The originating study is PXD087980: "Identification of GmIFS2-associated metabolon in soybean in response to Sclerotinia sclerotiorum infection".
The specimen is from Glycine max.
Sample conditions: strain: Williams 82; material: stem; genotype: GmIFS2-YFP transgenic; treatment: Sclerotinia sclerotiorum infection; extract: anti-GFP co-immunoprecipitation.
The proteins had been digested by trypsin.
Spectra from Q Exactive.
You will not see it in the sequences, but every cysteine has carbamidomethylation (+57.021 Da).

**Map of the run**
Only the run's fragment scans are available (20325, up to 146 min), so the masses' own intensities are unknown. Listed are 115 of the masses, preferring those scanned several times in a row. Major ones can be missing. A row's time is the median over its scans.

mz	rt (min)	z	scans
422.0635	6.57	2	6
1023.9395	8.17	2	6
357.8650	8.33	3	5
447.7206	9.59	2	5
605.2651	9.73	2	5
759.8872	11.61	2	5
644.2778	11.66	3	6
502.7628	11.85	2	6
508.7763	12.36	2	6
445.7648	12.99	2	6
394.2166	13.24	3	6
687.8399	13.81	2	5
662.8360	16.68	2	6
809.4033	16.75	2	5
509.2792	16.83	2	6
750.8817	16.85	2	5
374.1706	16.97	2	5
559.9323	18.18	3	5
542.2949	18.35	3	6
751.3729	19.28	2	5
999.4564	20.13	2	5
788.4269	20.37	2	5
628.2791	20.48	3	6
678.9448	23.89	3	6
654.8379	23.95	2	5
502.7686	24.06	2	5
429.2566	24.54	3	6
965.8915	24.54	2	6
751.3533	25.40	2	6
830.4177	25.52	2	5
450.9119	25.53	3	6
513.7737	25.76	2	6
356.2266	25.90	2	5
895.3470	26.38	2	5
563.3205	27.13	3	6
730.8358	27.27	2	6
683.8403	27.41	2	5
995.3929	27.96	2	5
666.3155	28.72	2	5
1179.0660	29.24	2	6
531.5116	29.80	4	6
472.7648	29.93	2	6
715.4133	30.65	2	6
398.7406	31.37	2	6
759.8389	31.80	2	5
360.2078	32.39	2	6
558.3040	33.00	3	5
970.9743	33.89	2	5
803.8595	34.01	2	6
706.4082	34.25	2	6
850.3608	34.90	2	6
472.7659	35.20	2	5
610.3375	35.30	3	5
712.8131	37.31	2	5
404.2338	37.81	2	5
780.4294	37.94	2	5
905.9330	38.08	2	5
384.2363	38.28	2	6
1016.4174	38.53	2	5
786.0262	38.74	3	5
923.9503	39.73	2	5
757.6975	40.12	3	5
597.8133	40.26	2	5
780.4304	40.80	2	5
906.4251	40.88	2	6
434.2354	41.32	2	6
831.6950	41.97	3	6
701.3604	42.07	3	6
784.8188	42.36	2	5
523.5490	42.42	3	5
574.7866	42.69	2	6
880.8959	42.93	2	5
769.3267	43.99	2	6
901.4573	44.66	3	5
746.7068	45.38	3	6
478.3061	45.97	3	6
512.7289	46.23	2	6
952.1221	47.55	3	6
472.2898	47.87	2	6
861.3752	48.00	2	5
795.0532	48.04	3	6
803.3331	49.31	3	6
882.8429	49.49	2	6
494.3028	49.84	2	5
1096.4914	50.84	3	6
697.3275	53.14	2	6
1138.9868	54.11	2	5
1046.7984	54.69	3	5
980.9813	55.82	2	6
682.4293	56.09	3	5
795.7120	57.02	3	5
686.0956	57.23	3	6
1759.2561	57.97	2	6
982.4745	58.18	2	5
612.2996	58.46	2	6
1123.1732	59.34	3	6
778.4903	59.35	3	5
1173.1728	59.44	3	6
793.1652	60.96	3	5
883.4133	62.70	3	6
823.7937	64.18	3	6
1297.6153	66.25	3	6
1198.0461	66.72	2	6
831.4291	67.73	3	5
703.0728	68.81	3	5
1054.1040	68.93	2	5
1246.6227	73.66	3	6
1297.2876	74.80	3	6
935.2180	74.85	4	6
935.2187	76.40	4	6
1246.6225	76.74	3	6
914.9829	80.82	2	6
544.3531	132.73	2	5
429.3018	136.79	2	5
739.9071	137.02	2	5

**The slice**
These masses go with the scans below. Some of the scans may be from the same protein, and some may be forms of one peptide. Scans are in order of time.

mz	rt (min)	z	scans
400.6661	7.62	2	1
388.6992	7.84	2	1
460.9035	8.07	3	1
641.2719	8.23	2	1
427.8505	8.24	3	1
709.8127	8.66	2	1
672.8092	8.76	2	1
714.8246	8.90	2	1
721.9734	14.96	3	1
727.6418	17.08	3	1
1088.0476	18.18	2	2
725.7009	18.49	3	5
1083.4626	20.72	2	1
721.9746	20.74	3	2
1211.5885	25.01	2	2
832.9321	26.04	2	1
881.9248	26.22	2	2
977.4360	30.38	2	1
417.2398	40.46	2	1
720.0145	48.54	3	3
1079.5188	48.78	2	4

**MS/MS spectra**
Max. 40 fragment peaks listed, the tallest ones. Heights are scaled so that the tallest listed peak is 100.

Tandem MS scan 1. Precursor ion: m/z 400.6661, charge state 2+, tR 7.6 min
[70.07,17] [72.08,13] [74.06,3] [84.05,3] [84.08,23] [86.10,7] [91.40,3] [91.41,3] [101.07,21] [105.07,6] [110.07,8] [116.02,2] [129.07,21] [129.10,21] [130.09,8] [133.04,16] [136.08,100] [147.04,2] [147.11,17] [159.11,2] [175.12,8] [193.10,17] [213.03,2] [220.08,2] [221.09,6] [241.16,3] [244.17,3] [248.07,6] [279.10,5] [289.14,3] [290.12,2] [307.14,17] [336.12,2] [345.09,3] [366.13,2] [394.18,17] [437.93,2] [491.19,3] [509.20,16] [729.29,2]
Rank 1: AGYDSCK (0.99)
Matched peaks:
[70.07,17](unknown) [72.08,13](unknown) [74.06,3](unknown) [84.05,3](unknown) [84.08,23](immonium K-NH3) [86.10,7](unknown) [91.40,3](unknown) [91.41,3](unknown) [101.07,21](a2) [105.07,6](unknown) [110.07,8](unknown) [116.02,2](unknown) [129.07,21](b2) [129.10,21](y1-H2O) [130.09,8](y1-NH3) [133.04,16](immonium C(cam)) [136.08,100](immonium Y) [147.04,2](unknown) [147.11,17](y1) [159.11,2](unknown) [175.12,8](unknown) [193.10,17](internal-GY-CO) [213.03,2](unknown) [220.08,2](internal-SC-CO) [221.09,6](internal-GY) [241.16,3](unknown) [244.17,3](unknown) [248.07,6](internal-SC) [279.10,5](internal-YD) [289.14,3](y2-H2O) [290.12,2](y2-NH3) [307.14,17](y2) [336.12,2](internal-GYD) [345.09,3](unknown) [366.13,2](internal-YDS) [394.18,17](y3) [437.93,2](unknown) [491.19,3](y4-H2O) [509.20,16](y4) [729.29,2](y6)

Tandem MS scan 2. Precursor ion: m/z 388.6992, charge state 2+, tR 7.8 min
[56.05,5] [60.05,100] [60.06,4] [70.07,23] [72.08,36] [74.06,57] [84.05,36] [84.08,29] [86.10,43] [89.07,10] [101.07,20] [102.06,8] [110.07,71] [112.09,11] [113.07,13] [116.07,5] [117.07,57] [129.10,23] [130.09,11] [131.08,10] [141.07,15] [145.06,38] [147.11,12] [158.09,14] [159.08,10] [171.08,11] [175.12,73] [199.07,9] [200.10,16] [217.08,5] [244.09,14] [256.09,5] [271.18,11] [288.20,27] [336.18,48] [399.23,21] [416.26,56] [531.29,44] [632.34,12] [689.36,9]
Rank 1: SGTDQIR (0.99)
Matched peaks:
[56.05,5](unknown) [60.05,100](a1) [60.06,4](unknown) [70.07,23](unknown) [72.08,36](unknown) [74.06,57](immonium T) [84.05,36](immonium Q-NH3) [84.08,29](unknown) [86.10,43](immonium L/I) [89.07,10](unknown) [101.07,20](immonium Q) [102.06,8](unknown) [110.07,71](unknown) [112.09,11](immonium R-NH3) [113.07,13](unknown) [116.07,5](unknown) [117.07,57](a2) [129.10,23](unknown) [130.09,11](unknown) [131.08,10](internal-GT-CO) [141.07,15](internal-GT-H2O) [145.06,38](b2) [147.11,12](unknown) [158.09,14](y1-NH3) [159.08,10](internal-GT) [171.08,11](unknown) [175.12,73](y1) [199.07,9](internal-TD-H2O) [200.10,16](unknown) [217.08,5](internal-TD) [244.09,14](internal-DQ) [256.09,5](unknown) [271.18,11](y2-NH3) [288.20,27](y2) [336.18,48](y6-H2O++) [399.23,21](y3-NH3) [416.26,56](y3) [531.29,44](y4) [632.34,12](y5) [689.36,9](y6)

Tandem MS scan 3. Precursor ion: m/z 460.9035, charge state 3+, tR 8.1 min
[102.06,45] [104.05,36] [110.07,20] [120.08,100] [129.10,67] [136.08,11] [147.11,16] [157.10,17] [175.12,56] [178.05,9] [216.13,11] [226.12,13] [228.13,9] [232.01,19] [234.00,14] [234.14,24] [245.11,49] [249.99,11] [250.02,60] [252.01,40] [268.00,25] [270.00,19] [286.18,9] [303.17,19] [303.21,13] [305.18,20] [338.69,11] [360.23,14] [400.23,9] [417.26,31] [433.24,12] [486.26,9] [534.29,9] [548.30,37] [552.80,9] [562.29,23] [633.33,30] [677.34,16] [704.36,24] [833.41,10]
Rank 1: (pyro)-QRNLHSGGMGGKR (0.99)
Matched peaks:
[102.06,45](unknown) [104.05,36](immonium M) [110.07,20](immonium H) [120.08,100](unknown) [129.10,67](unknown) [136.08,11](unknown) [147.11,16](unknown) [157.10,17](unknown) [175.12,56](y1) [178.05,9](unknown) [216.13,11](unknown) [226.12,13](unknown) [228.13,9](unknown) [232.01,19](unknown) [234.00,14](unknown) [234.14,24](unknown) [245.11,49](unknown) [249.99,11](unknown) [250.02,60](unknown) [252.01,40](unknown) [268.00,25](unknown) [270.00,19](unknown) [286.18,9](unknown) [303.17,19](y6++) [303.21,13](y2) [305.18,20](unknown) [338.69,11](unknown) [360.23,14](y3) [400.23,9](y4-NH3) [417.26,31](y4) [433.24,12](unknown) [486.26,9](unknown) [534.29,9](unknown) [548.30,37](y5) [552.80,9](unknown) [562.29,23](unknown) [633.33,30](unknown) [677.34,16](unknown) [704.36,24](unknown) [833.41,10](b8)

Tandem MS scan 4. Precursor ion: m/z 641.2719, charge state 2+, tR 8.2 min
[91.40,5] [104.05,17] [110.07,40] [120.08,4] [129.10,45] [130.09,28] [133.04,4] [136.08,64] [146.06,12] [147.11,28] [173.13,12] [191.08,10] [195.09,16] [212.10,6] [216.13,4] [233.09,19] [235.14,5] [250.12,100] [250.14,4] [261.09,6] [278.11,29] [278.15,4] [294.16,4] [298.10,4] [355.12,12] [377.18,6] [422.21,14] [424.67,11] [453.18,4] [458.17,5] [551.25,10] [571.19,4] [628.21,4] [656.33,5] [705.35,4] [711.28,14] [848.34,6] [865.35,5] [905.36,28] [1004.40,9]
Rank 1: NYVGHCESGMK (0.99)
Matched peaks:
[91.40,5](unknown) [104.05,17](immonium M) [110.07,40](immonium H) [120.08,4](unknown) [129.10,45](y1-H2O) [130.09,28](y1-NH3) [133.04,4](immonium C(cam)) [136.08,64](immonium Y) [146.06,12](unknown) [147.11,28](y1) [173.13,12](unknown) [191.08,10](unknown) [195.09,16](internal-GH) [212.10,6](unknown) [216.13,4](unknown) [233.09,19](unknown) [235.14,5](unknown) [250.12,100](a2) [250.14,4](unknown) [261.09,6](b2-NH3) [278.11,29](b2) [278.15,4](y2) [294.16,4](internal-VGH) [298.10,4](internal-HC) [355.12,12](internal-GHC) [377.18,6](b3) [422.21,14](y4) [424.67,11](y7++) [453.18,4](y8++) [458.17,5](unknown) [551.25,10](y5) [571.19,4](unknown) [628.21,4](unknown) [656.33,5](unknown) [705.35,4](unknown) [711.28,14](y6) [848.34,6](y7) [865.35,5](unknown) [905.36,28](y8) [1004.40,9](b9)

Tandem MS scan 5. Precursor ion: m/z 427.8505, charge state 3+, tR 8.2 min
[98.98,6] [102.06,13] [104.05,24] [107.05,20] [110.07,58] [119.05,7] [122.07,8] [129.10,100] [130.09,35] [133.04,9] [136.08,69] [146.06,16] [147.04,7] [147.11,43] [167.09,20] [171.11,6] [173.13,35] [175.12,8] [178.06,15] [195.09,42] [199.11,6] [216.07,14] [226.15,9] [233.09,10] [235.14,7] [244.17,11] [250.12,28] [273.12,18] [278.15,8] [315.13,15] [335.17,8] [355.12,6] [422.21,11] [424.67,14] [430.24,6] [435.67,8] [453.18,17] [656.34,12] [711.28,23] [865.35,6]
The same neutral mass as scan 4, in a different charge state and at about the same time. Recurring here: that scan's y1, y2, y4, y6, y7++ and y8++.
Rank 1: NYVGHCESGMK (0.99)
Matched peaks:
[98.98,6](unknown) [102.06,13](immonium E) [104.05,24](immonium M) [107.05,20](unknown) [110.07,58](immonium H) [119.05,7](unknown) [122.07,8](unknown) [129.10,100](y1-H2O) [130.09,35](y1-NH3) [133.04,9](immonium C(cam)) [136.08,69](immonium Y) [146.06,16](unknown) [147.04,7](unknown) [147.11,43](y1) [167.09,20](internal-GH-CO) [171.11,6](unknown) [173.13,35](unknown) [175.12,8](unknown) [178.06,15](unknown) [195.09,42](internal-GH) [199.11,6](unknown) [216.07,14](unknown) [226.15,9](unknown) [233.09,10](unknown) [235.14,7](unknown) [244.17,11](unknown) [250.12,28](a2) [273.12,18](unknown) [278.15,8](y2) [315.13,15](unknown) [335.17,8](y3) [355.12,6](internal-GHC) [422.21,11](y4) [424.67,14](y7++) [430.24,6](unknown) [435.67,8](unknown) [453.18,17](y8++) [656.34,12](unknown) [711.28,23](y6) [865.35,6](unknown)

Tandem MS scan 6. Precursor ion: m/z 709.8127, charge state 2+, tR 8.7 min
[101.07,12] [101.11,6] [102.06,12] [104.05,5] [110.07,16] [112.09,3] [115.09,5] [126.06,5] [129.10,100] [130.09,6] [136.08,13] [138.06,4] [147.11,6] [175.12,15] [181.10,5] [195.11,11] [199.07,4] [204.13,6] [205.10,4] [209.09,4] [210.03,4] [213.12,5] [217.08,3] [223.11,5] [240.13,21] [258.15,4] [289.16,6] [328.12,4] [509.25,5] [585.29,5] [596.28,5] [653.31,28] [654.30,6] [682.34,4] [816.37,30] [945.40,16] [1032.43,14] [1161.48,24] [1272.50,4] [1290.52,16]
Rank 1: KEESEYGSGYGGR (0.99)
Matched peaks:
[101.07,12](unknown) [101.11,6](a1) [102.06,12](immonium E) [104.05,5](unknown) [110.07,16](unknown) [112.09,3](immonium R-NH3) [115.09,5](unknown) [126.06,5](unknown) [129.10,100](unknown) [130.09,6](unknown) [136.08,13](immonium Y) [138.06,4](unknown) [147.11,6](unknown) [175.12,15](y1) [181.10,5](unknown) [195.11,11](unknown) [199.07,4](internal-ES-H2O) [204.13,6](unknown) [205.10,4](unknown) [209.09,4](unknown) [210.03,4](unknown) [213.12,5](unknown) [217.08,3](internal-ES) [223.11,5](unknown) [240.13,21](b2-H2O) [258.15,4](b2) [289.16,6](y3) [328.12,4](unknown) [509.25,5](y5) [585.29,5](unknown) [596.28,5](y6) [653.31,28](y7) [654.30,6](unknown) [682.34,4](unknown) [816.37,30](y8) [945.40,16](y9) [1032.43,14](y10) [1161.48,24](y11) [1272.50,4](y12-H2O) [1290.52,16](y12)

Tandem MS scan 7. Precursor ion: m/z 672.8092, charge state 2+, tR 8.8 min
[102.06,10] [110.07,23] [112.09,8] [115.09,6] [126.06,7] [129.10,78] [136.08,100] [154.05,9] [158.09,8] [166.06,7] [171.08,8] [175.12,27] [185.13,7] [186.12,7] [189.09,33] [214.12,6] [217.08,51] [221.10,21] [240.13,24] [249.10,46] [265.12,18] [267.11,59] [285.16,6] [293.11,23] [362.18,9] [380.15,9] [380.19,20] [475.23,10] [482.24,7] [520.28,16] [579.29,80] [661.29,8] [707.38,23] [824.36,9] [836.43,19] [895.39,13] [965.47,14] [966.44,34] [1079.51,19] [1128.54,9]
Rank 1: SEYEEKPSYGR (0.99)
Matched peaks:
[102.06,10](immonium E) [110.07,23](unknown) [112.09,8](immonium R-NH3) [115.09,6](unknown) [126.06,7](unknown) [129.10,78](unknown) [136.08,100](immonium Y) [154.05,9](unknown) [158.09,8](y1-NH3) [166.06,7](unknown) [171.08,8](unknown) [175.12,27](y1) [185.13,7](unknown) [186.12,7](unknown) [189.09,33](a2) [214.12,6](unknown) [217.08,51](b2) [221.10,21](unknown) [240.13,24](unknown) [249.10,46](unknown) [265.12,18](internal-EY-CO) [267.11,59](unknown) [285.16,6](unknown) [293.11,23](internal-EY) [362.18,9](unknown) [380.15,9](b3) [380.19,20](unknown) [475.23,10](unknown) [482.24,7](y4) [520.28,16](unknown) [579.29,80](y5) [661.29,8](unknown) [707.38,23](y6) [824.36,9](unknown) [836.43,19](y7) [895.39,13](unknown) [965.47,14](y8) [966.44,34](unknown) [1079.51,19](unknown) [1128.54,9](y9)

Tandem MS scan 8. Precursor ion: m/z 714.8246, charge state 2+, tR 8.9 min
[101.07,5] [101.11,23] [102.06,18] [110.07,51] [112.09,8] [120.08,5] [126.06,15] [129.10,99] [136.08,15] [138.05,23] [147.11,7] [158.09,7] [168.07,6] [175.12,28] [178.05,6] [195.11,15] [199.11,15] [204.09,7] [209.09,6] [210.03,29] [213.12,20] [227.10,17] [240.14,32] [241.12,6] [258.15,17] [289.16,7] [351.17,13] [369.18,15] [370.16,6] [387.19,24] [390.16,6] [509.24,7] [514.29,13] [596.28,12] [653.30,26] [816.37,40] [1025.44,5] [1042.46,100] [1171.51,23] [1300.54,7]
Rank 1: KEEPEYGSGYGGR (0.99)
Matched peaks:
[101.07,5](unknown) [101.11,23](a1) [102.06,18](immonium E) [110.07,51](unknown) [112.09,8](immonium R-NH3) [120.08,5](unknown) [126.06,15](unknown) [129.10,99](unknown) [136.08,15](immonium Y) [138.05,23](unknown) [147.11,7](unknown) [158.09,7](y1-NH3) [168.07,6](unknown) [175.12,28](y1) [178.05,6](unknown) [195.11,15](unknown) [199.11,15](internal-EP-CO) [204.09,7](unknown) [209.09,6](internal-EP-H2O) [210.03,29](unknown) [213.12,20](unknown) [227.10,17](internal-EP) [240.14,32](b2-H2O) [241.12,6](b2-NH3) [258.15,17](b2) [289.16,7](y3) [351.17,13](unknown) [369.18,15](b3-H2O) [370.16,6](b3-NH3) [387.19,24](b3) [390.16,6](internal-PEY) [509.24,7](y5) [514.29,13](unknown) [596.28,12](y6) [653.30,26](y7) [816.37,40](y8) [1025.44,5](y10-NH3) [1042.46,100](y10) [1171.51,23](y11) [1300.54,7](y12)

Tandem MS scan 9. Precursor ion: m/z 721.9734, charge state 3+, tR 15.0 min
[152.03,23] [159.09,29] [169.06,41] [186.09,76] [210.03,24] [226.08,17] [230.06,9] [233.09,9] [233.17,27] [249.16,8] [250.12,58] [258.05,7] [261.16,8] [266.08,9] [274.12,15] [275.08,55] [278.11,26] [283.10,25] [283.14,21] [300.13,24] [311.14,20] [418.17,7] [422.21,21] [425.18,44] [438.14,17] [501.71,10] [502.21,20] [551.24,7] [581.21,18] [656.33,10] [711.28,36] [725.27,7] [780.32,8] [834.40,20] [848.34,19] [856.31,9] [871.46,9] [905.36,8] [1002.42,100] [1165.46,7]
Against scan 4, this peptide measures about 882.37 Da heavier. Recurring here: that scan's y4, y5, y6, y7 and y8.
Rank 1: GQNYFICNYVGHCESGMK (0.90)
Matched peaks:
[152.03,23](unknown) [159.09,29](unknown) [169.06,41](b2-NH3) [186.09,76](b2) [210.03,24](unknown) [226.08,17](unknown) [230.06,9](unknown) [233.09,9](unknown) [233.17,27](unknown) [249.16,8](unknown) [250.12,58](unknown) [258.05,7](unknown) [261.16,8](unknown) [266.08,9](unknown) [274.12,15](unknown) [275.08,55](unknown) [278.11,26](unknown) [283.10,25](b3-NH3) [283.14,21](unknown) [300.13,24](b3) [311.14,20](unknown) [418.17,7](unknown) [422.21,21](y4) [425.18,44](internal-NYF) [438.14,17](internal-CNY) [501.71,10](unknown) [502.21,20](unknown) [551.24,7](y5) [581.21,18](unknown) [656.33,10](unknown) [711.28,36](y6) [725.27,7](unknown) [780.32,8](unknown) [834.40,20](unknown) [848.34,19](y7) [856.31,9](unknown) [871.46,9](unknown) [905.36,8](y8) [1002.42,100](unknown) [1165.46,7](unknown)

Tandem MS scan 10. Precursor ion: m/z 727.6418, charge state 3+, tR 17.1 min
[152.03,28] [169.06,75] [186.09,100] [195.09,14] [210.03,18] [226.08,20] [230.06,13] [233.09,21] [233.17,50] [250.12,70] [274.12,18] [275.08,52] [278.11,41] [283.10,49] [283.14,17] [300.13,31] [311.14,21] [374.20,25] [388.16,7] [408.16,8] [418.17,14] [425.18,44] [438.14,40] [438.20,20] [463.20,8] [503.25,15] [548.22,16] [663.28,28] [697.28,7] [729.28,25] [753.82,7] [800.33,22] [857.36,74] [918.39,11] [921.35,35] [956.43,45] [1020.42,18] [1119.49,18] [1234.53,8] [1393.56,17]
Rank 1: GQNYFICNYVGHCESGM(ox)K as its M+1 isotope (0.90)
Matched peaks:
[152.03,28](unknown) [169.06,75](b2-NH3) [186.09,100](b2) [195.09,14](unknown) [210.03,18](unknown) [226.08,20](unknown) [230.06,13](unknown) [233.09,21](unknown) [233.17,50](unknown) [250.12,70](unknown) [274.12,18](unknown) [275.08,52](unknown) [278.11,41](unknown) [283.10,49](b3-NH3) [283.14,17](unknown) [300.13,31](b3) [311.14,21](unknown) [374.20,25](y4-CH4SO) [388.16,7](internal-ICN) [408.16,8](unknown) [418.17,14](unknown) [425.18,44](internal-NYF) [438.14,40](internal-CNY) [438.20,20](y4) [463.20,8](b4) [503.25,15](y5-CH4SO) [548.22,16](unknown) [663.28,28](y6-CH4SO) [697.28,7](y12-CH4SO++) [729.28,25](y12++) [753.82,7](unknown) [800.33,22](y7-CH4SO) [857.36,74](y8-CH4SO) [918.39,11](unknown) [921.35,35](y8) [956.43,45](y9-CH4SO) [1020.42,18](y9) [1119.49,18](y10-CH4SO) [1234.53,8](unknown) [1393.56,17](y12-CH4SO)

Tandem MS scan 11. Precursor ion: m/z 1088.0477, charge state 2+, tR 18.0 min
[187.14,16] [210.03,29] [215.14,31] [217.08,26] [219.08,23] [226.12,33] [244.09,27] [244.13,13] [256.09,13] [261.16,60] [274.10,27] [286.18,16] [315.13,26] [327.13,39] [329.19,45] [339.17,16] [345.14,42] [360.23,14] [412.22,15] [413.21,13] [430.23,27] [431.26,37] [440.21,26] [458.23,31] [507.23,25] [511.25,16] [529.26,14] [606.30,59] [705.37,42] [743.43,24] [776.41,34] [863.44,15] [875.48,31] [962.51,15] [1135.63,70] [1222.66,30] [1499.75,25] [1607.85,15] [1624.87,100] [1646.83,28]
Rank 1: AGDTLAFNYSPGTHNVVAVNK (0.99)
Matched peaks:
[187.14,16](internal-TL-CO) [210.03,29](unknown) [215.14,31](internal-TL) [217.08,26](internal-DT) [219.08,23](unknown) [226.12,33](unknown) [244.09,27](b3) [244.13,13](y2-NH3) [256.09,13](internal-GDT-H2O) [261.16,60](y2) [274.10,27](internal-GDT) [286.18,16](internal-TLA) [315.13,26](unknown) [327.13,39](b4-H2O) [329.19,45](unknown) [339.17,16](unknown) [345.14,42](b4) [360.23,14](y3) [412.22,15](unknown) [413.21,13](unknown) [430.23,27](a5) [431.26,37](y4) [440.21,26](b5-H2O) [458.23,31](b5) [507.23,25](internal-PGTHN) [511.25,16](b6-H2O) [529.26,14](b6) [606.30,59](internal-PGTHNV) [705.37,42](unknown) [743.43,24](y7) [776.41,34](unknown) [863.44,15](unknown) [875.48,31](unknown) [962.51,15](unknown) [1135.63,70](y11) [1222.66,30](y12) [1499.75,25](y14) [1607.85,15](unknown) [1624.87,100](unknown) [1646.83,28](y15)

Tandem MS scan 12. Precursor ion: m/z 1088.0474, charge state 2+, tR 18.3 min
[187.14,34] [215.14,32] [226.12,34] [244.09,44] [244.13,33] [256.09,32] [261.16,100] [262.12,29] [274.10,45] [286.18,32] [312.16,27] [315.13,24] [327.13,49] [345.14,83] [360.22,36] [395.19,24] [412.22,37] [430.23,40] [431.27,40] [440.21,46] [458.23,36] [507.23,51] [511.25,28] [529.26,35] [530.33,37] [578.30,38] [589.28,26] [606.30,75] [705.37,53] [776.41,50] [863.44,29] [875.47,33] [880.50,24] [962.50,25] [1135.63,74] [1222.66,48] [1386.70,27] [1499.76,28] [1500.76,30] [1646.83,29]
Same precursor as scan 11 and at about the same time. Recurring here: that scan's b5, b6, y2, y3, y11, y12, y14 and y15.
Rank 1: AGDTLAFNYSPGTHNVVAVNK (0.99)
Matched peaks:
[187.14,34](internal-TL-CO) [215.14,32](internal-TL) [226.12,34](unknown) [244.09,44](b3) [244.13,33](y2-NH3) [256.09,32](internal-GDT-H2O) [261.16,100](y2) [262.12,29](internal-FN) [274.10,45](internal-GDT) [286.18,32](internal-TLA) [312.16,27](unknown) [315.13,24](unknown) [327.13,49](b4-H2O) [345.14,83](b4) [360.22,36](y3) [395.19,24](unknown) [412.22,37](unknown) [430.23,40](a5) [431.27,40](unknown) [440.21,46](b5-H2O) [458.23,36](b5) [507.23,51](internal-PGTHN) [511.25,28](b6-H2O) [529.26,35](b6) [530.33,37](y5) [578.30,38](unknown) [589.28,26](unknown) [606.30,75](internal-PGTHNV) [705.37,53](unknown) [776.41,50](unknown) [863.44,29](unknown) [875.47,33](unknown) [880.50,24](y8) [962.50,25](unknown) [1135.63,74](y11) [1222.66,48](y12) [1386.70,27](unknown) [1499.76,28](y14) [1500.76,30](y14 M+1) [1646.83,29](y15)

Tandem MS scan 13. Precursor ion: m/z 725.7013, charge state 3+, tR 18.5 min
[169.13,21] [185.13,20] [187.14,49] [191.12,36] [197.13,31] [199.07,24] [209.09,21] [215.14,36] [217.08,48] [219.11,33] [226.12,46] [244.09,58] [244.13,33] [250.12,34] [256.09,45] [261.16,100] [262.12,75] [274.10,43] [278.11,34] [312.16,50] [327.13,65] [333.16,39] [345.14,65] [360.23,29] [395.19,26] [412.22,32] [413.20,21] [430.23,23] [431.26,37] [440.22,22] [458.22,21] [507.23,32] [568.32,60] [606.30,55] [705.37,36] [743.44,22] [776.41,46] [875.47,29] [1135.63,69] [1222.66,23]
The same neutral mass as scan 11, in a different charge state and at about the same time. Shared peaks include that scan's b4, b5, y2, y3, y4, y7, y11 and y12.
Rank 1: AGDTLAFNYSPGTHNVVAVNK (0.90)
Matched peaks:
[169.13,21](unknown) [185.13,20](unknown) [187.14,49](unknown) [191.12,36](unknown) [197.13,31](unknown) [199.07,24](unknown) [209.09,21](unknown) [215.14,36](unknown) [217.08,48](unknown) [219.11,33](unknown) [226.12,46](unknown) [244.09,58](b3) [244.13,33](y2-NH3) [250.12,34](unknown) [256.09,45](internal-GDT-H2O) [261.16,100](y2) [262.12,75](unknown) [274.10,43](internal-GDT) [278.11,34](unknown) [312.16,50](unknown) [327.13,65](b4-H2O) [333.16,39](internal-AFN) [345.14,65](b4) [360.23,29](y3) [395.19,26](unknown) [412.22,32](unknown) [413.20,21](unknown) [430.23,23](a5) [431.26,37](y4) [440.22,22](b5-H2O) [458.22,21](b5) [507.23,32](internal-PGTHN) [568.32,60](y11++) [606.30,55](internal-PGTHNV) [705.37,36](unknown) [743.44,22](y7) [776.41,46](unknown) [875.47,29](unknown) [1135.63,69](y11) [1222.66,23](y12)

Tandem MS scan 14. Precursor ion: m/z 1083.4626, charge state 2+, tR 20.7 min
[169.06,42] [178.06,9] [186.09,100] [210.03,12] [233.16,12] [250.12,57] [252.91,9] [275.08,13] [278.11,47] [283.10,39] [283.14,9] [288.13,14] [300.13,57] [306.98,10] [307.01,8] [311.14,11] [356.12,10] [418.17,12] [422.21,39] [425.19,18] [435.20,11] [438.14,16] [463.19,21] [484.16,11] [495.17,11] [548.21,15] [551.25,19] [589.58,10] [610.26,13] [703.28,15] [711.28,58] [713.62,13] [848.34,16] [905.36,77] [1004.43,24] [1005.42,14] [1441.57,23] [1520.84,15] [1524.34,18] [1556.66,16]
Rank 1: GQNYFICNYVGHCESGMK as its M+2 isotope (0.99)
Matched peaks:
[169.06,42](b2-NH3) [178.06,9](unknown) [186.09,100](b2) [210.03,12](unknown) [233.16,12](unknown) [250.12,57](internal-NY-CO) [252.91,9](unknown) [275.08,13](internal-CN) [278.11,47](internal-NY) [283.10,39](b3-NH3) [283.14,9](internal-YF-CO) [288.13,14](unknown) [300.13,57](b3) [306.98,10](unknown) [307.01,8](unknown) [311.14,11](internal-YF) [356.12,10](unknown) [418.17,12](unknown) [422.21,39](y4) [425.19,18](internal-NYF) [435.20,11](a4) [438.14,16](internal-CNY) [463.19,21](b4) [484.16,11](internal-GHCE) [495.17,11](unknown) [548.21,15](unknown) [551.25,19](y5) [589.58,10](unknown) [610.26,13](b5) [703.28,15](unknown) [711.28,58](y6) [713.62,13](unknown) [848.34,16](y7) [905.36,77](y8) [1004.43,24](y9) [1005.42,14](unknown) [1441.57,23](y12) [1520.84,15](unknown) [1524.34,18](unknown) [1556.66,16](unknown)

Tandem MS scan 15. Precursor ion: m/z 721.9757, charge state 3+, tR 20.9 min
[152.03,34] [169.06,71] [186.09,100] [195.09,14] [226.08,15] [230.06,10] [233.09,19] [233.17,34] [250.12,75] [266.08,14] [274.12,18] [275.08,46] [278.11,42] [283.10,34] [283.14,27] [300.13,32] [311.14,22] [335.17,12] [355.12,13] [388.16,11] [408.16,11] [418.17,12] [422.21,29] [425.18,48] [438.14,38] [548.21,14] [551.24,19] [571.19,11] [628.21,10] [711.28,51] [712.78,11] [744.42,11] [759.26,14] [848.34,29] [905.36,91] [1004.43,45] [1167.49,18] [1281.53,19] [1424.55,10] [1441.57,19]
Same precursor as scan 9, but 6 min later. Recurring here: that scan's b2, b3, y4, y5, y6, y7 and y8.
Rank 1: GQNYFICNYVGHCESGMK (0.99)
Matched peaks:
[152.03,34](unknown) [169.06,71](b2-NH3) [186.09,100](b2) [195.09,14](internal-GH) [226.08,15](unknown) [230.06,10](unknown) [233.09,19](unknown) [233.17,34](unknown) [250.12,75](internal-NY-CO) [266.08,14](unknown) [274.12,18](internal-IC) [275.08,46](internal-CN) [278.11,42](internal-NY) [283.10,34](b3-NH3) [283.14,27](internal-YF-CO) [300.13,32](b3) [311.14,22](internal-YF) [335.17,12](y3) [355.12,13](internal-GHC) [388.16,11](internal-ICN) [408.16,11](unknown) [418.17,12](unknown) [422.21,29](y4) [425.18,48](internal-NYF) [438.14,38](internal-CNY) [548.21,14](unknown) [551.24,19](y5) [571.19,11](unknown) [628.21,10](unknown) [711.28,51](y6) [712.78,11](y12-NH3++) [744.42,11](unknown) [759.26,14](unknown) [848.34,29](y7) [905.36,91](y8) [1004.43,45](y9) [1167.49,18](y10) [1281.53,19](y11) [1424.55,10](y12-NH3) [1441.57,19](y12)

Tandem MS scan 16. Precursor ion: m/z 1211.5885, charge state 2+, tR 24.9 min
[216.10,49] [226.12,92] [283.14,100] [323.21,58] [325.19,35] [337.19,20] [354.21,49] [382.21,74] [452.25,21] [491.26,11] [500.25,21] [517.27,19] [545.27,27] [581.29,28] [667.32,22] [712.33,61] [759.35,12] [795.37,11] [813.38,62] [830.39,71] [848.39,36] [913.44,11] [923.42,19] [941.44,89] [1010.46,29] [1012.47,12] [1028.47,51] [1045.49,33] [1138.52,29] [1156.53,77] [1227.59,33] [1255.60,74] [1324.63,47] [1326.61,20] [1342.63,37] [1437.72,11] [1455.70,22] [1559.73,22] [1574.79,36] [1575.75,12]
Rank 1: GPQVYTMAPPKEEMTQSQVSIT (0.60)
Matched peaks:
[216.10,49](unknown) [226.12,92](unknown) [283.14,100](b3) [323.21,58](internal-PPK) [325.19,35](internal-PQV) [337.19,20](unknown) [354.21,49](a4) [382.21,74](b4) [452.25,21](internal-PPKE) [491.26,11](unknown) [500.25,21](unknown) [517.27,19](a5) [545.27,27](b5) [581.29,28](internal-PPKEE) [667.32,22](unknown) [712.33,61](internal-PPKEEM) [759.35,12](b7-H2O) [795.37,11](unknown) [813.38,62](unknown) [830.39,71](b8-H2O) [848.39,36](b8) [913.44,11](unknown) [923.42,19](unknown) [941.44,89](unknown) [1010.46,29](unknown) [1012.47,12](y18-NH3++) [1028.47,51](unknown) [1045.49,33](unknown) [1138.52,29](unknown) [1156.53,77](unknown) [1227.59,33](unknown) [1255.60,74](unknown) [1324.63,47](unknown) [1326.61,20](unknown) [1342.63,37](unknown) [1437.72,11](unknown) [1455.70,22](unknown) [1559.73,22](b14) [1574.79,36](unknown) [1575.75,12](unknown)

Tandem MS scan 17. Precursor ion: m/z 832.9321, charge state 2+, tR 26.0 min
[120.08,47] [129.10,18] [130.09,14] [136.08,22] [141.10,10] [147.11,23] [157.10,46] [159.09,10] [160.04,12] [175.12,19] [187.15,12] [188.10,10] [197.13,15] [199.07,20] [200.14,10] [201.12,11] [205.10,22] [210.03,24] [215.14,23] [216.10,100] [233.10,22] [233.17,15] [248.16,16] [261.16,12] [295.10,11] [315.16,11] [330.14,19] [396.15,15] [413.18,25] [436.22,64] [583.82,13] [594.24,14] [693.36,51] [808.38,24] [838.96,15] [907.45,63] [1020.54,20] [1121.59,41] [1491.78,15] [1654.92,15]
Rank 1: TNNTLTIVDSGIGMTK (0.99)
Matched peaks:
[120.08,47](unknown) [129.10,18](y1-H2O) [130.09,14](y1-NH3) [136.08,22](unknown) [141.10,10](unknown) [147.11,23](y1) [157.10,46](unknown) [159.09,10](unknown) [160.04,12](unknown) [175.12,19](unknown) [187.15,12](internal-TL-CO) [188.10,10](a2) [197.13,15](internal-TL-H2O) [199.07,20](b2-NH3) [200.14,10](unknown) [201.12,11](unknown) [205.10,22](internal-MT-CO) [210.03,24](unknown) [215.14,23](internal-TL) [216.10,100](b2) [233.10,22](internal-MT) [233.17,15](unknown) [248.16,16](y2) [261.16,12](unknown) [295.10,11](unknown) [315.16,11](internal-SGIG) [330.14,19](b3) [396.15,15](unknown) [413.18,25](b4-H2O) [436.22,64](y4) [583.82,13](unknown) [594.24,14](unknown) [693.36,51](y7) [808.38,24](y8) [838.96,15](unknown) [907.45,63](y9) [1020.54,20](y10) [1121.59,41](y11) [1491.78,15](unknown) [1654.92,15](unknown)

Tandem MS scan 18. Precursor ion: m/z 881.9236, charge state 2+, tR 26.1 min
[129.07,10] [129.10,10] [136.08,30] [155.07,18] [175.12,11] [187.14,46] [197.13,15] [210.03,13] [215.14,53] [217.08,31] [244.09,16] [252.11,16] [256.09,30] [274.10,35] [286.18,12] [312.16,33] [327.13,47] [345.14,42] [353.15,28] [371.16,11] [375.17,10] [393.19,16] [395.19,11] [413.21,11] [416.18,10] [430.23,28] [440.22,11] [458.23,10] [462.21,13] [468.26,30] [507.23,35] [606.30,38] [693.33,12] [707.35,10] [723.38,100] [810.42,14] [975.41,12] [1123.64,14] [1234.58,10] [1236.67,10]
Against scan 12, this peptide measures about 412.25 Da lighter. Recurring here: scan 12's b3, b4 and b5. Moved by the same mass: that scan's y8 to 468.26 (y4 here), y11 to 723.38 (y7 here), y12 to 810.42 (y8 here), y15 to 1234.58 (y11 here).
Rank 1: AGDTLAFNYSPGTHNVV (0.99)
Matched peaks:
[129.07,10](b2) [129.10,10](unknown) [136.08,30](immonium Y) [155.07,18](unknown) [175.12,11](unknown) [187.14,46](unknown) [197.13,15](unknown) [210.03,13](unknown) [215.14,53](unknown) [217.08,31](unknown) [244.09,16](b3) [252.11,16](unknown) [256.09,30](internal-GDT-H2O) [274.10,35](internal-GDT) [286.18,12](internal-TLA) [312.16,33](unknown) [327.13,47](b4-H2O) [345.14,42](b4) [353.15,28](unknown) [371.16,11](unknown) [375.17,10](unknown) [393.19,16](internal-PGTH) [395.19,11](unknown) [413.21,11](unknown) [416.18,10](unknown) [430.23,28](a5) [440.22,11](b5-H2O) [458.23,10](b5) [462.21,13](unknown) [468.26,30](y4) [507.23,35](internal-PGTHN) [606.30,38](internal-PGTHNV) [693.33,12](unknown) [707.35,10](unknown) [723.38,100](y7) [810.42,14](y8) [975.41,12](unknown) [1123.64,14](unknown) [1234.58,10](y11) [1236.67,10](unknown)

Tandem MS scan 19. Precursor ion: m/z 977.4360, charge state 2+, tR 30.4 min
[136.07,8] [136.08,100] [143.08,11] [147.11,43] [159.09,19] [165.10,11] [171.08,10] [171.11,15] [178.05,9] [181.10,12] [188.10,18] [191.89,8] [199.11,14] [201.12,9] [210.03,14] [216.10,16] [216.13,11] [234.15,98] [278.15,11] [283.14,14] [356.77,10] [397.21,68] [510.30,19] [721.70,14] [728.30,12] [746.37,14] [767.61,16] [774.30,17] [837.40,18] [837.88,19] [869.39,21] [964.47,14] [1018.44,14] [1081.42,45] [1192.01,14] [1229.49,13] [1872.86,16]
Rank 1: unassigned

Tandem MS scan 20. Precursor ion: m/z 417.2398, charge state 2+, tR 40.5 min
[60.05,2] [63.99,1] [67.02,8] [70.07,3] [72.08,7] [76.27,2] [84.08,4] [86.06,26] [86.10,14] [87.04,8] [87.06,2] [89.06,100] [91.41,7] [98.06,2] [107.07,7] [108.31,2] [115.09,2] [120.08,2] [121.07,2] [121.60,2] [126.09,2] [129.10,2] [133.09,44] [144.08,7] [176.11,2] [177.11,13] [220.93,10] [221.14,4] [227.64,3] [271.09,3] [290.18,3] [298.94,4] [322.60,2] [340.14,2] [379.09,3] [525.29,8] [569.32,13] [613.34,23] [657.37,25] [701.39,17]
Rank 1: none found

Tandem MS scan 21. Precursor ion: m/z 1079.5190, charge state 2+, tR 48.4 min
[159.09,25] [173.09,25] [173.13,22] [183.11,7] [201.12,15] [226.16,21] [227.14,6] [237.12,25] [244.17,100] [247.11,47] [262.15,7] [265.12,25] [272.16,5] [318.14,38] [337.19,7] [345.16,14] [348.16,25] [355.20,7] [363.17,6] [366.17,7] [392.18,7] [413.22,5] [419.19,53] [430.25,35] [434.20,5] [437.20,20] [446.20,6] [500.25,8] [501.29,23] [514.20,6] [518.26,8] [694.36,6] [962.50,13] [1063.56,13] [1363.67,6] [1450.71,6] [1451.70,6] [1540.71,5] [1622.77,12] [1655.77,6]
Rank 1: ATYTVGDSGGWTFNTVAWPK (0.99)
Matched peaks:
[159.09,25](immonium W) [173.09,25](b2) [173.13,22](internal-TV-CO) [183.11,7](internal-TV-H2O) [201.12,15](internal-TV) [226.16,21](y2-H2O) [227.14,6](y2-NH3) [237.12,25](internal-TY-CO) [244.17,100](y2) [247.11,47](internal-TY-H2O) [262.15,7](unknown) [265.12,25](internal-TY) [272.16,5](internal-TVA) [318.14,38](b3-H2O) [337.19,7](unknown) [345.16,14](internal-GWT) [348.16,25](internal-TYT-H2O) [355.20,7](unknown) [363.17,6](internal-TFN) [366.17,7](internal-TYT) [392.18,7](unknown) [413.22,5](y3-NH3) [419.19,53](b4-H2O) [430.25,35](y3) [434.20,5](unknown) [437.20,20](b4) [446.20,6](unknown) [500.25,8](unknown) [501.29,23](y4) [514.20,6](unknown) [518.26,8](b5-H2O) [694.36,6](unknown) [962.50,13](y8) [1063.56,13](y9) [1363.67,6](y12) [1450.71,6](y13) [1451.70,6](unknown) [1540.71,5](unknown) [1622.77,12](y15) [1655.77,6](unknown)

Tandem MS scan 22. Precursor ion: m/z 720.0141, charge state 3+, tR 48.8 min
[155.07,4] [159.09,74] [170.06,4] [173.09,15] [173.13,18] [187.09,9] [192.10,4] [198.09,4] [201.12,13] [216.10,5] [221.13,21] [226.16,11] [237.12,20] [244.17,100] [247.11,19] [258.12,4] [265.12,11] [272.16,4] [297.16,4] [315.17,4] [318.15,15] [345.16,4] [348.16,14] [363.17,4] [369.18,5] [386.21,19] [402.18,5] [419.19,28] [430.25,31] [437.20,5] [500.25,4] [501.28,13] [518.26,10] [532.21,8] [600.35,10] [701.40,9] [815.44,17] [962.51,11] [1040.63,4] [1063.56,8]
Same neutral mass as scan 21, at another charge and at about the same time. The peaks in common include that scan's b2, b4, y2, y3, y4, y8 and y9.
Rank 1: ATYTVGDSGGWTFNTVAWPK (0.99)
Matched peaks:
[155.07,4](unknown) [159.09,74](immonium W) [170.06,4](unknown) [173.09,15](b2) [173.13,18](internal-TV-CO) [187.09,9](unknown) [192.10,4](unknown) [198.09,4](internal-NT-H2O) [201.12,13](internal-TV) [216.10,5](internal-NT) [221.13,21](unknown) [226.16,11](y2-H2O) [237.12,20](internal-TY-CO) [244.17,100](y2) [247.11,19](internal-TY-H2O) [258.12,4](internal-AW) [265.12,11](internal-TY) [272.16,4](internal-TVA) [297.16,4](internal-NTV-H2O) [315.17,4](internal-NTV) [318.15,15](b3-H2O) [345.16,4](internal-GWT) [348.16,14](unknown) [363.17,4](internal-TFN) [369.18,5](unknown) [386.21,19](internal-NTVA) [402.18,5](internal-GGWT) [419.19,28](b4-H2O) [430.25,31](y3) [437.20,5](b4) [500.25,4](unknown) [501.28,13](y4) [518.26,10](b5-H2O) [532.21,8](unknown) [600.35,10](y5) [701.40,9](y6) [815.44,17](y7) [962.51,11](y8) [1040.63,4](unknown) [1063.56,8](y9)

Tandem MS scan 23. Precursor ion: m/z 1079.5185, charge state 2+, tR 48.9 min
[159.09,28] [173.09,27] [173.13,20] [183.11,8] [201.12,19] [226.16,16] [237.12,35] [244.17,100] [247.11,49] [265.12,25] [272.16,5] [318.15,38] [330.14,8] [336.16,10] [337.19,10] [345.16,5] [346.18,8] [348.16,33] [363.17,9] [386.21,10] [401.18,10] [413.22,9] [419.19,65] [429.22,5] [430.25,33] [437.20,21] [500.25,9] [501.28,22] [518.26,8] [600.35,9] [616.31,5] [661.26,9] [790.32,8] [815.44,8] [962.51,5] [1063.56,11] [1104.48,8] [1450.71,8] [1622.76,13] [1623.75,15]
Same precursor as scan 21. Shared peaks include that scan's b4, y2, y3, y4, y8, y9, y13 and y15.
Rank 1: ATYTVGDSGGWTFNTVAWPK (0.99)
Matched peaks:
[159.09,28](immonium W) [173.09,27](b2) [173.13,20](internal-TV-CO) [183.11,8](internal-TV-H2O) [201.12,19](internal-TV) [226.16,16](y2-H2O) [237.12,35](internal-TY-CO) [244.17,100](y2) [247.11,49](internal-TY-H2O) [265.12,25](internal-TY) [272.16,5](internal-TVA) [318.15,38](b3-H2O) [330.14,8](unknown) [336.16,10](b3) [337.19,10](unknown) [345.16,5](internal-GWT) [346.18,8](unknown) [348.16,33](unknown) [363.17,9](internal-TFN) [386.21,10](internal-NTVA) [401.18,10](unknown) [413.22,9](y3-NH3) [419.19,65](b4-H2O) [429.22,5](unknown) [430.25,33](y3) [437.20,21](b4) [500.25,9](unknown) [501.28,22](y4) [518.26,8](b5-H2O) [600.35,9](y5) [616.31,5](y10-H2O++) [661.26,9](unknown) [790.32,8](unknown) [815.44,8](y7) [962.51,5](y8) [1063.56,11](y9) [1104.48,8](unknown) [1450.71,8](y13) [1622.76,13](y15) [1623.75,15](y15 M+1)

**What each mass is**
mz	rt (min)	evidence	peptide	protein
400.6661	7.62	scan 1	AGYDSCK	Basic blue protein (C6SXK8)
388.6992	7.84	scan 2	SGTDQIR	Basic blue protein (C6SXK8)
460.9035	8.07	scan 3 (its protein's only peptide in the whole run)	(pyro)-QRNLHSGGMGGKR	DUF4378 domain-containing protein (I1N5B1) (rests on one peptide)
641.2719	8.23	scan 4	NYVGHCESGMK	Basic blue protein (C6SXK8)
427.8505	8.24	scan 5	NYVGHCESGMK	Basic blue protein (C6SXK8)
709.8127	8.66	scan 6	KEESEYGSGYGGR	Uncharacterized protein (A0A0R0GW88)
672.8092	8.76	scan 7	SEYEEKPSYGR	Uncharacterized protein (A0A0R0GW88)
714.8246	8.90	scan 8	KEEPEYGSGYGGR	Uncharacterized protein (A0A0R0GW88)
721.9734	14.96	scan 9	GQNYFICNYVGHCESGMK	Basic blue protein (C6SXK8)
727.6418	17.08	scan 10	GQNYFICNYVGHCESGM(ox)K as its M+1 isotope	Basic blue protein (C6SXK8)
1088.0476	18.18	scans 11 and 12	AGDTLAFNYSPGTHNVVAVNK	Basic blue protein (C6SXK8)
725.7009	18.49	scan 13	AGDTLAFNYSPGTHNVVAVNK	Basic blue protein (C6SXK8)
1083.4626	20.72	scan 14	GQNYFICNYVGHCESGMK as its M+2 isotope	Basic blue protein (C6SXK8)
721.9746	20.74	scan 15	GQNYFICNYVGHCESGMK	Basic blue protein (C6SXK8)
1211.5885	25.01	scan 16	GPQVYTMAPPKEEMTQSQVSIT (uncertain)	-
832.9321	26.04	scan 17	TNNTLTIVDSGIGMTK	a variant or close relative of Histidine kinase/HSP90-like ATPase domain-containing protein (I1JJL6)
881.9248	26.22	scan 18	AGDTLAFNYSPGTHNVV	Basic blue protein (C6SXK8)
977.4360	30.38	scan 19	no label	-
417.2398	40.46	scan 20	no label	-
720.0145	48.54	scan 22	ATYTVGDSGGWTFNTVAWPK	Basic blue protein (C6SXK8)
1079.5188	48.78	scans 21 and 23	ATYTVGDSGGWTFNTVAWPK	Basic blue protein (C6SXK8)

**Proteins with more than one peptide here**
- Scans 1, 2, 4, 5, 9, 10, 11, 12, 13, 14, 15, 18, 21, 22 and 23: 7 peptides of Basic blue protein (LOC100499869, C6SXK8). These scans cover residues 26-45, 51-78, 88-94 and 98-115 of its 121 residues.
- Scans 6, 7 and 8: 3 peptides of Uncharacterized protein (GLYMA_13G061100, A0A0R0GW88). These scans cover residues 197-222 and 301-311 of its 388 residues.